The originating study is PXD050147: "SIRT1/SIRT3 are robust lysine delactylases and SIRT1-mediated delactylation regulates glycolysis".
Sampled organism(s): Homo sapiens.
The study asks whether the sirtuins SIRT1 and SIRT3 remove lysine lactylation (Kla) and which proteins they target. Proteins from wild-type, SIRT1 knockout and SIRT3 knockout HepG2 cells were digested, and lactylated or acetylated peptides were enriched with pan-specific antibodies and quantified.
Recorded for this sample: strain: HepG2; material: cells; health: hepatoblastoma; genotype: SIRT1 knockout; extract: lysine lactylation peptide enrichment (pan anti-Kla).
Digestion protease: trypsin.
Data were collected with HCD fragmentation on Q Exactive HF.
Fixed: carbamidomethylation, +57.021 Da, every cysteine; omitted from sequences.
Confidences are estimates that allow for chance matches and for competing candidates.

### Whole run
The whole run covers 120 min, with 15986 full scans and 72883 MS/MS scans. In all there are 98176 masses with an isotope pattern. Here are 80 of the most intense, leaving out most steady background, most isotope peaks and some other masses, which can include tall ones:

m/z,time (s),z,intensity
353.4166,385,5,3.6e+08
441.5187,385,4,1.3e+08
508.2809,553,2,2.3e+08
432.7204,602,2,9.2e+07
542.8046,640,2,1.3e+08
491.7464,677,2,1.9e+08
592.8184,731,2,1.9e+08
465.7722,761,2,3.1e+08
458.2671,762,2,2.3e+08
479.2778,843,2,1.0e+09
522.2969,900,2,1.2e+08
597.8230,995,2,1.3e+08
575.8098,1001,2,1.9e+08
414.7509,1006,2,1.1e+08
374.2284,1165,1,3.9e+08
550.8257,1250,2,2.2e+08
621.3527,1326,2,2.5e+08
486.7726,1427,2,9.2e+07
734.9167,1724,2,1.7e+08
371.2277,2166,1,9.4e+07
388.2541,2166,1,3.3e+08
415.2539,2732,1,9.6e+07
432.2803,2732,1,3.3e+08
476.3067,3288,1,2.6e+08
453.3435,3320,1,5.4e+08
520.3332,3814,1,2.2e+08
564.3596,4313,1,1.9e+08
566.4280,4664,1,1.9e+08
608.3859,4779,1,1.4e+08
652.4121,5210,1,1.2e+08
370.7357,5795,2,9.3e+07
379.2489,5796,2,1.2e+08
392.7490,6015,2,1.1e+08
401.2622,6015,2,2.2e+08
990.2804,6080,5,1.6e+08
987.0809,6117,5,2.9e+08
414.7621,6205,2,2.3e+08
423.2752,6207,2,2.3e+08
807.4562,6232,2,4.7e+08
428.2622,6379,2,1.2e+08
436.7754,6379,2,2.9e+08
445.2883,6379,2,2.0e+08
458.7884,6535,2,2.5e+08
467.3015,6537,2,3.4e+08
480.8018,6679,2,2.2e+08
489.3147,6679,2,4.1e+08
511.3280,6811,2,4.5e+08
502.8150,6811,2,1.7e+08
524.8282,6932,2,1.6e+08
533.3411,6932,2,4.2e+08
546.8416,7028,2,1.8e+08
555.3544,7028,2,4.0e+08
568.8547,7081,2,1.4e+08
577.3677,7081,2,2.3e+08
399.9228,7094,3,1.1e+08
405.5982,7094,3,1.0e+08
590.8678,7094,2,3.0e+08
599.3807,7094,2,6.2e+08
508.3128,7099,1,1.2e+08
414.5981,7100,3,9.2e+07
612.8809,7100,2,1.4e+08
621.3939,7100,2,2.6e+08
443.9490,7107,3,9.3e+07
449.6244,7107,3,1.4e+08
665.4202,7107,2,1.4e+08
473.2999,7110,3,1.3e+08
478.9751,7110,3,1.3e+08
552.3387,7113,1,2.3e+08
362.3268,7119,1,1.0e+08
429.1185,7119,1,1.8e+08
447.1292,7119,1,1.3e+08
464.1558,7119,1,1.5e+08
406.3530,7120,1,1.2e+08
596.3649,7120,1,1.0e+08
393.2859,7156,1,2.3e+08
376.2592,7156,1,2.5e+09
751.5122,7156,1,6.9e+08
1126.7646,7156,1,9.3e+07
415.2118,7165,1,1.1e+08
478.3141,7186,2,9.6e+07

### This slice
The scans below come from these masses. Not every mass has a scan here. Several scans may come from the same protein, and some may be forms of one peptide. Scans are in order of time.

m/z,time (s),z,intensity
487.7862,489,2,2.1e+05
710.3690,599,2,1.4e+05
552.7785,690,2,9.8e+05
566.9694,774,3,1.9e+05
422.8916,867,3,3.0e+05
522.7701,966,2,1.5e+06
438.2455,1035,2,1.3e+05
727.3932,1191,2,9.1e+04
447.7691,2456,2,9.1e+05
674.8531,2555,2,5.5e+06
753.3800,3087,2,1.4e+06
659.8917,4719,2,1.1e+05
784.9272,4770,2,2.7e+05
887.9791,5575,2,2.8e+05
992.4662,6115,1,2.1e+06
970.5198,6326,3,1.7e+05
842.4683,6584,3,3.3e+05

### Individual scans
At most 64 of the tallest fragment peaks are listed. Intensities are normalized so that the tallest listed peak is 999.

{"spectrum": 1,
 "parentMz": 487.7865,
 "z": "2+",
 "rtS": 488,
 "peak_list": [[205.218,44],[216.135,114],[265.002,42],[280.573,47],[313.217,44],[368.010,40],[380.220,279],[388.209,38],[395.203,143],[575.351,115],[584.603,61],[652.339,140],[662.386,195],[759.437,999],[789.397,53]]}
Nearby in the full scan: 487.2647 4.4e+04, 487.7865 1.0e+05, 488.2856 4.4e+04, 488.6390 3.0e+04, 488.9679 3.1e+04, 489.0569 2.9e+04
Fragment ions: 575.351 [y4] | 662.386 [y5 +S] | 759.437 [y6 +P] | 380.220 [y6++] | 216.135 [b2 +SK]
Sequence: SKPSSK[Lactyl]LR (prob. 35%)

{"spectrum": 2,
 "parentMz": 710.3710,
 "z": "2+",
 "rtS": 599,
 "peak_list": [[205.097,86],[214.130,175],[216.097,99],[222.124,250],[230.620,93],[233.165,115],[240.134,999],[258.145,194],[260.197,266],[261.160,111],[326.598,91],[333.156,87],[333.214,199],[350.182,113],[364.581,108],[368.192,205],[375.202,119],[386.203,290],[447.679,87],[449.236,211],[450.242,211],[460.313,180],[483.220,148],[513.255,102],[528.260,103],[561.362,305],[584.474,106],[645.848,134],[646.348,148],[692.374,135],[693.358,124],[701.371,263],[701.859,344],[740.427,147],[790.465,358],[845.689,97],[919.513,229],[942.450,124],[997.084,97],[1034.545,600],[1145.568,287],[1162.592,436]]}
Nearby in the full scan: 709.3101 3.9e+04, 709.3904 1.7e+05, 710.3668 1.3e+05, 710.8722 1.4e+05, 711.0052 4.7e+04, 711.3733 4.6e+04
Fragment ions: 260.197 [y2 +IK] | 460.313 [y3 +K[Lactyl]] | 561.362 [y4 +T] | 790.465 [y6 +TQ] | 919.513 [y7 +E] | 1034.545 [y8 +D] | 1162.592 [y9 +Q] | 645.848 [y10++ +K] | 258.145 [b2 +EK] | 386.203 [b3 +Q] | 1145.568 [y9-NH3] | 240.134 [b2-H2O] | 368.192 [b3-H2O] | 483.220 [b4-H2O] | 701.371 [precursor-H2O++] | 701.859 [precursor-NH3++] | 646.348 [y10++ isotope]
Sequence: EKQDETQTK[Lactyl]IK (prob. 75%)

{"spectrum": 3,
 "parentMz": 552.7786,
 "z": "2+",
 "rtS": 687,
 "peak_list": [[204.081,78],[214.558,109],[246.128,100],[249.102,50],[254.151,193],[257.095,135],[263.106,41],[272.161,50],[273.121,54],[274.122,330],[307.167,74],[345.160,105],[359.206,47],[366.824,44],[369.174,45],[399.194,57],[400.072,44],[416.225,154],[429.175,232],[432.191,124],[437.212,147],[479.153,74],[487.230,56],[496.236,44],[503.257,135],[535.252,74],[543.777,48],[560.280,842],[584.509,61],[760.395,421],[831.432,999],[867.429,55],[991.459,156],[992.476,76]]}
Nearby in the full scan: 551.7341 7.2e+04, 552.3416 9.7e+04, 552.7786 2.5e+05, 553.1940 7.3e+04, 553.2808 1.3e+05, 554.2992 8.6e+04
Fragment ions: 359.206 [y3 +PSR] | 416.225 [y4 +G] | 503.257 [y5 +S] | 560.280 [y6 +G] | 760.395 [y7 +K[Lactyl]] | 831.432 [y8 +A] | 991.459 [y9 +C] | 496.236 [y9++] | 274.122 [b2 +LC] | 345.160 [b3 +A] | 399.194 [y4-NH3] | 487.230 [y9-H2O++] | 246.128 [a2] | 543.777 [precursor-H2O++] | 272.161 [int. AK[Lactyl]] | 432.191 [int. CAK[Lactyl]]
Sequence: LCAK[Lactyl]GSGPSR (prob. 90%)

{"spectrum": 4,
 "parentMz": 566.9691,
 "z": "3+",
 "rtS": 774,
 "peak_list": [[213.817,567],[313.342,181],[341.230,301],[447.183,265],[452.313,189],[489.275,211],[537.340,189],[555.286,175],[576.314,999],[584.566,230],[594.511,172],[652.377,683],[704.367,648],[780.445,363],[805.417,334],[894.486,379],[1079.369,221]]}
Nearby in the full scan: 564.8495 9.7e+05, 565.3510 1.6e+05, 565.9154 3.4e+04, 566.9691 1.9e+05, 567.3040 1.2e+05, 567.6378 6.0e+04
Fragment ions: 489.275 [y3 +K[Lactyl]NR] | 576.314 [y4 +S] | 704.367 [y5 +Q] | 805.417 [y6 +T] | 341.230 [b3 +ALR] | 537.340 [b5 +PV] | 652.377 [b6 +D] | 780.445 [b7 +Q] | 894.486 [b8 +N]
Sequence: ALRPVDQNTQSK[Lactyl]NR (prob. 90%)

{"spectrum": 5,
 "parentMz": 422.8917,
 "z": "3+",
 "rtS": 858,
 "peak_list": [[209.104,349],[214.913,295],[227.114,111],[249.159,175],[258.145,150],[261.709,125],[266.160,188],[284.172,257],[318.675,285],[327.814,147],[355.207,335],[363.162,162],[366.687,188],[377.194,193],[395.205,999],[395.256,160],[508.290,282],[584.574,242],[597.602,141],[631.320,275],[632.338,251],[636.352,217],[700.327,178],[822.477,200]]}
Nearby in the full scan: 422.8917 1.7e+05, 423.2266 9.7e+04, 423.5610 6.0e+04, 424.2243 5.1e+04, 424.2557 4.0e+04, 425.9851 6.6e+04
Fragment ions: 284.172 [y2 +HK] | 355.207 [y3 +A] | 631.320 [y5 +FE] | 258.145 [b2 +K[Lactyl]G] | 395.205 [b3 +H] | 508.290 [b4 +I] | 636.352 [b5 +Q] | 318.675 [b5++] | 266.160 [y2-H2O] | 377.194 [b3-H2O] | 209.104 [int. AH]
Sequence: K[Lactyl]GHIQFEAHK (prob. 90%)

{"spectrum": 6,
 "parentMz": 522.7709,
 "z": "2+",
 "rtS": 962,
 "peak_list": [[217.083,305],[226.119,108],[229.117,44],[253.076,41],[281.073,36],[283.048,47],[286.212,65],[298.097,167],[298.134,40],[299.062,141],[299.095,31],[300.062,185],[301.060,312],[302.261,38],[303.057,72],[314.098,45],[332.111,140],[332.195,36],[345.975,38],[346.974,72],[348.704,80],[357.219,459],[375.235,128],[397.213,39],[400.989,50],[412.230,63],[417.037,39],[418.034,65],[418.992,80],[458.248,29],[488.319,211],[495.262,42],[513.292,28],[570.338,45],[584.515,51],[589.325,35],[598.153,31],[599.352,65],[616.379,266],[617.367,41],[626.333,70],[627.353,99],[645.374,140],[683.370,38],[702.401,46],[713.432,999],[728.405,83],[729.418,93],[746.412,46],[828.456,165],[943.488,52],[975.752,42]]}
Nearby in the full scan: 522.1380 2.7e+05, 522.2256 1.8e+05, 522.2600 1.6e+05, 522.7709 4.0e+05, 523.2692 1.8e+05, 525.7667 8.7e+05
Fragment ions: 375.235 [y2 +K[Lactyl]R] | 488.319 [y3 +L] | 616.379 [y4 +Q] | 713.432 [y5 +P] | 357.219 [y5++] | 828.456 [y6 +D] | 943.488 [y7 +D] | 217.083 [b2 +TD] | 332.111 [b3 +D] | 599.352 [y4-NH3] | 348.704 [y5-NH3++] | 314.098 [b3-H2O] | 226.119 [int. PQ]
Sequence: TDDPQLK[Lactyl]R (prob. 90%)

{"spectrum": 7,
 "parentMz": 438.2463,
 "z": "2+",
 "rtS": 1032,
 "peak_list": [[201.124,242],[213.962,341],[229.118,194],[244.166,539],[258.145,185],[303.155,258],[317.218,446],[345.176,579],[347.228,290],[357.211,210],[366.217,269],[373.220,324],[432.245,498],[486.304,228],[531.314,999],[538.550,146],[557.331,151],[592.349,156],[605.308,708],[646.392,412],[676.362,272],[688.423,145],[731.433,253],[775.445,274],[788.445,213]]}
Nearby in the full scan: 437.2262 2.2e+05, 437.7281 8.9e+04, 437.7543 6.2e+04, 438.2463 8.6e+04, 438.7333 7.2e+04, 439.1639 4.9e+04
Fragment ions: 317.218 [y3 +GLK] | 432.245 [y4 +D] | 531.314 [y5 +V] | 731.433 [y6 +K[Lactyl]] | 366.217 [y6++] | 788.445 [y7 +G] | 345.176 [b3 +SGK[Lactyl]] | 357.211 [y6-H2O++] | 258.145 [int. GK[Lactyl]]
Sequence: SGK[Lactyl]VDGLK (prob. 90%)

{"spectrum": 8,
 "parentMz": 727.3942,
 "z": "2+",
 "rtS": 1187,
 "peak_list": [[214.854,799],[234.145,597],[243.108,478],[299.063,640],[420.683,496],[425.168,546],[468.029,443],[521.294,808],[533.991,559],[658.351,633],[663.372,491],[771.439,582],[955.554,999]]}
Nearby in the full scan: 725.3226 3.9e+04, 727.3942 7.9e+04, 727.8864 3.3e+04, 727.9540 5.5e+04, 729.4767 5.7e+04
Fragment ions: 234.145 [y2 +SK] | 521.294 [y4 +SK[Lactyl]] | 658.351 [y5 +H] | 771.439 [y6 +L] | 955.554 [y8 +AL] | 243.108 [int. NQ]
Sequence: GGAANQALLHSK[Lactyl]SK (prob. 35%)

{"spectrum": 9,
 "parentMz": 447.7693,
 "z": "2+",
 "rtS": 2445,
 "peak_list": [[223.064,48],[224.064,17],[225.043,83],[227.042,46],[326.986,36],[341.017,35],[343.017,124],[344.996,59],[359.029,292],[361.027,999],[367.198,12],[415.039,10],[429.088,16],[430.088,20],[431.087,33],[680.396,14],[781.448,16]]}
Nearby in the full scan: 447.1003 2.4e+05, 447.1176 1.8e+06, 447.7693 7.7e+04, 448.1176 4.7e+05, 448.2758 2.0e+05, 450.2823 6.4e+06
Fragment ions: 367.198 [y3 +GYK] | 680.396 [y5 +LK[Lactyl]] | 781.448 [y6 +T]
Sequence: LTLK[Lactyl]GYK (prob. 35%)

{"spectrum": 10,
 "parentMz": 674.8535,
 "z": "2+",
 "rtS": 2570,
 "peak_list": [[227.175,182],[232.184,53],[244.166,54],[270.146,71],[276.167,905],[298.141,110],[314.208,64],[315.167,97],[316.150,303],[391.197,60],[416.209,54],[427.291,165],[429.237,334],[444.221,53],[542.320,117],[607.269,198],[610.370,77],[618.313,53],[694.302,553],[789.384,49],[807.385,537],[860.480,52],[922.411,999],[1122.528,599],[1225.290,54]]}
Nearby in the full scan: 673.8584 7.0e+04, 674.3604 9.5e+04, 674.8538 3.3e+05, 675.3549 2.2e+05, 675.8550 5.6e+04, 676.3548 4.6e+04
Fragment ions: 276.167 [y2 +TR] | 391.197 [y3 +D] | 607.269 [y5 +SE] | 694.302 [y6 +S] | 807.385 [y7 +L] | 922.411 [y8 +D] | 1122.528 [y9 +K[Lactyl]] | 618.313 [y10++ +L] | 227.175 [b2 +IL] | 427.291 [b3 +K[Lactyl]] | 542.320 [b4 +D] | 314.208 [int. LK[Lactyl]] | 316.150 [int. K[Lactyl]D] | 429.237 [int. LK[Lactyl]D]
Sequence: ILK[Lactyl]DLSSEDTR (prob. 90%)

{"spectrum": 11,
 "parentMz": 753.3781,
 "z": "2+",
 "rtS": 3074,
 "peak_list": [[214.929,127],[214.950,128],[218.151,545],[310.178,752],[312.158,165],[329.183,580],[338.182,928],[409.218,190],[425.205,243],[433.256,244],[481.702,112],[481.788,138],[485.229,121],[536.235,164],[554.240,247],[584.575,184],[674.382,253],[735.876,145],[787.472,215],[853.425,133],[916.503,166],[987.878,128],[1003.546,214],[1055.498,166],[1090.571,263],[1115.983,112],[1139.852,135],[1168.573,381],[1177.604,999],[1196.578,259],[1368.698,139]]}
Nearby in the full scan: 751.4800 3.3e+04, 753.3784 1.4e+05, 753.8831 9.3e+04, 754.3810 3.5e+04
Fragment ions: 310.178 [y2 +YK] | 425.205 [y3 +D] | 554.240 [y4 +E] | 1055.498 [y9] | 1168.573 [y10 +L] | 1368.698 [y11 +K[Lactyl]] | 338.182 [b2 +HK[Lactyl]] | 853.425 [b7] | 1196.578 [b10 +VED] | 536.235 [y4-H2O] | 433.256 [b3-H2O]
Sequence: HK[Lactyl]LDVTSVEDYK (prob. 75%)

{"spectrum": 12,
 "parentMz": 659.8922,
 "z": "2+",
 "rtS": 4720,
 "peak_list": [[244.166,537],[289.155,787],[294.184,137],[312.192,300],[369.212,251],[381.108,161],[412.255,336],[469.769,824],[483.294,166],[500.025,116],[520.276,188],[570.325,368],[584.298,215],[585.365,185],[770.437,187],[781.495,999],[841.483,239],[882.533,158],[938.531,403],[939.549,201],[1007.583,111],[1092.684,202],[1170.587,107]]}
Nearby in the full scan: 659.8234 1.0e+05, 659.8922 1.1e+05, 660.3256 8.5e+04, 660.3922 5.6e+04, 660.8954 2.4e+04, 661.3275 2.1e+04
Fragment ions: 585.365 [y4] | 781.495 [y6 +PV] | 882.533 [y7 +T] | 1092.684 [y9 +PL] | 520.276 [b5-H2O] | 294.184 [int. PVP] | 312.192 [int. PLT]
Sequence: EPPLTPVPLK[Lactyl]R (prob. 40%)

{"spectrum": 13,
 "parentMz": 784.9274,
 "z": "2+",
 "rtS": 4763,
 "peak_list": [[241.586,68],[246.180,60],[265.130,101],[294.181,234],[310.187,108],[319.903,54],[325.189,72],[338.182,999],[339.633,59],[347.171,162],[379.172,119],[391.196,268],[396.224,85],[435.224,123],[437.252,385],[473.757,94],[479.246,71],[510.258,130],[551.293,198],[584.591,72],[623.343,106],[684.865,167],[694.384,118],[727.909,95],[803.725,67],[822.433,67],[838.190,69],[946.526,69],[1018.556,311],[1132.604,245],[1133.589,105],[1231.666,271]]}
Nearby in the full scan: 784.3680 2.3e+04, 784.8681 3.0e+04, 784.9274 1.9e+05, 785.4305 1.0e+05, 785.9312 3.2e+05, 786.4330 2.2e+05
Fragment ions: 294.181 [y2 +FK] | 510.258 [y4 +SE] | 623.343 [y5 +L] | 694.384 [y6 +A] | 822.433 [y7 +Q] | 1018.556 [y9 +PV] | 1132.604 [y10 +N] | 1231.666 [y11 +V] | 684.865 [y12++ +H] | 338.182 [b2 +K[Lactyl]H] | 437.252 [b3 +V] | 551.293 [b4 +N] | 946.526 [b8] | 473.757 [b8++] | 310.187 [a2] | 325.189 [int. PVQ] | 396.224 [int. PVQA]
Sequence: K[Lactyl]HVNPVQALSEFK (prob. 75%)

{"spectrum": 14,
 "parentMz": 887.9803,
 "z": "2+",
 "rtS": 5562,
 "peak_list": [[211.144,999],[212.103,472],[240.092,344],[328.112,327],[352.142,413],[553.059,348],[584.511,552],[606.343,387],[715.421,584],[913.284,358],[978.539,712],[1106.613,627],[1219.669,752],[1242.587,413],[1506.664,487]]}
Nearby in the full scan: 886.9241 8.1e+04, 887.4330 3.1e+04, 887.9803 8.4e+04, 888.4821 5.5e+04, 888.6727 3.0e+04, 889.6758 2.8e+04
Fragment ions: 606.343 [y6] | 978.539 [y9 +TAK[Lactyl]] | 1106.613 [y10 +Q] | 1219.669 [y11 +I] | 715.421 [y13++ +PL] | 328.112 [b3-H2O] | 211.144 [int. PL]
Sequence: DTEPLIQTAK[Lactyl]TTLGSK (prob. 35%)

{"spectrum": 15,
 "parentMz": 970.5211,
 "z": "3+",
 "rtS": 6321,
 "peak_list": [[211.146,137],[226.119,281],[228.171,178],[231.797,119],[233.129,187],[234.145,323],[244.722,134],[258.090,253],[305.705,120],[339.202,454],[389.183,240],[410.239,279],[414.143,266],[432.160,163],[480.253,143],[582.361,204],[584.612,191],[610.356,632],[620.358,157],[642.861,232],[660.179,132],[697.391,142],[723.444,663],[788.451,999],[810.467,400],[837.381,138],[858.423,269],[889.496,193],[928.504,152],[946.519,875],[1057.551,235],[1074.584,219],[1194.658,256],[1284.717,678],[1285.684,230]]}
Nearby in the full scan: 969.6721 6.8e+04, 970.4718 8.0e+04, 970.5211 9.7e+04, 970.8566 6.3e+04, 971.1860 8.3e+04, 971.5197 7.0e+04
Fragment ions: 234.145 [y2 +SK] | 620.358 [y6] | 788.451 [y8 +PA] | 889.496 [y9 +T] | 946.519 [y10 +G] | 1074.584 [y11 +Q] | 1284.717 [y13 +PL] | 642.861 [y13++] | 858.423 [y17++] | 226.119 [b3 +PGA] | 339.202 [b4 +L] | 410.239 [b5 +A] | 610.356 [b6 +K[Lactyl]] | 723.444 [b7 +I] | 810.467 [b8 +S] | 1194.658 [b12] | 928.504 [y10-H2O] | 1057.551 [y11-NH3] | 582.361 [a6] | 258.090 [int. PC]
Sequence: PGALAK[Lactyl]ISPLSSPCSSPLQGTPASSLVSK (prob. 90%)

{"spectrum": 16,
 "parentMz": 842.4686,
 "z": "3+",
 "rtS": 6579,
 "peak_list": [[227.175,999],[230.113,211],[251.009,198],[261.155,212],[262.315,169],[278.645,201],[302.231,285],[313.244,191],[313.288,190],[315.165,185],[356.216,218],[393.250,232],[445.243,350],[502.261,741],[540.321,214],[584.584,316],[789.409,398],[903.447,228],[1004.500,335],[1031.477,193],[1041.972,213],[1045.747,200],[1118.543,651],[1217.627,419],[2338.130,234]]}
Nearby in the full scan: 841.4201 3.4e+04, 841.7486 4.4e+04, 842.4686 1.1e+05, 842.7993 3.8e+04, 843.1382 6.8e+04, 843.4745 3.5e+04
Fragment ions: 261.155 [y2 +NK] | 445.243 [y4 +PS] | 502.261 [y5 +G] | 789.409 [y7 +SK[Lactyl]] | 903.447 [y8 +N] | 1004.500 [y9 +T] | 1118.543 [y10 +N] | 227.175 [b2 +LL] | 356.216 [b3 +E] | 230.113 [int. TQ] | 315.165 [int. VNT]
Sequence: LLEPLVTQVTTLVNTNSK[Lactyl]GPSNK (prob. 40%)

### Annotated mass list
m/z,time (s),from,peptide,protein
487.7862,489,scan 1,SKPSSK[Lactyl]LR (only a guess),"NSD1, if the peptide is right"
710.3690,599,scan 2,EKQDETQTK[Lactyl]IK (uncertain),"CTNNA1, if the peptide is right"
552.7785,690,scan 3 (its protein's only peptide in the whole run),LCAK[Lactyl]GSGPSR,DDB2 (rests on one peptide)
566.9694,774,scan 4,ALRPVDQNTQSK[Lactyl]NR,NSD1
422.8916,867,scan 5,K[Lactyl]GHIQFEAHK,NSD1
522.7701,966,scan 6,TDDPQLK[Lactyl]R,ATF1
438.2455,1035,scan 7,SGK[Lactyl]VDGLK,NSD1
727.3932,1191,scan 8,GGAANQALLHSK[Lactyl]SK (only a guess),"NSD1, if the peptide is right"
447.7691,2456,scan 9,LTLK[Lactyl]GYK (only a guess),"FERMT2, if the peptide is right"
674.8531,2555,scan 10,ILK[Lactyl]DLSSEDTR,ATF1
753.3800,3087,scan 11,HK[Lactyl]LDVTSVEDYK (uncertain),"CCT5, if the peptide is right"
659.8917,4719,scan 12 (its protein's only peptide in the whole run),EPPLTPVPLK[Lactyl]R (only a guess),"POLA1, if the peptide is right (rests on one peptide)"
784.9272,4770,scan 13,K[Lactyl]HVNPVQALSEFK (uncertain),"CTNNA1, if the peptide is right"
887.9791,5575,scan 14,DTEPLIQTAK[Lactyl]TTLGSK (only a guess),"CCT5, if the peptide is right"
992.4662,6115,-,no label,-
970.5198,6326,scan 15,PGALAK[Lactyl]ISPLSSPCSSPLQGTPASSLVSK,PDE3A
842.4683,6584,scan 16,LLEPLVTQVTTLVNTNSK[Lactyl]GPSNK (only a guess),"CTNNA1, if the peptide is right"

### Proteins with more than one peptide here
- Scans 4, 5 and 7: 3 peptides of Histone-lysine N-methyltransferase, H3 lysine-36 specific (NSD1, Q96L73). These scans cover residues 513-522, 830-837 and 2438-2451 of its 2696 residues. Scans 1 and 8 may belong here too.
- Scans 6 and 10: 2 peptides of Cyclic AMP-dependent transcription factor ATF-1 (ATF1, P18846). These scans cover residues 67-77 and 209-216 of its 271 residues.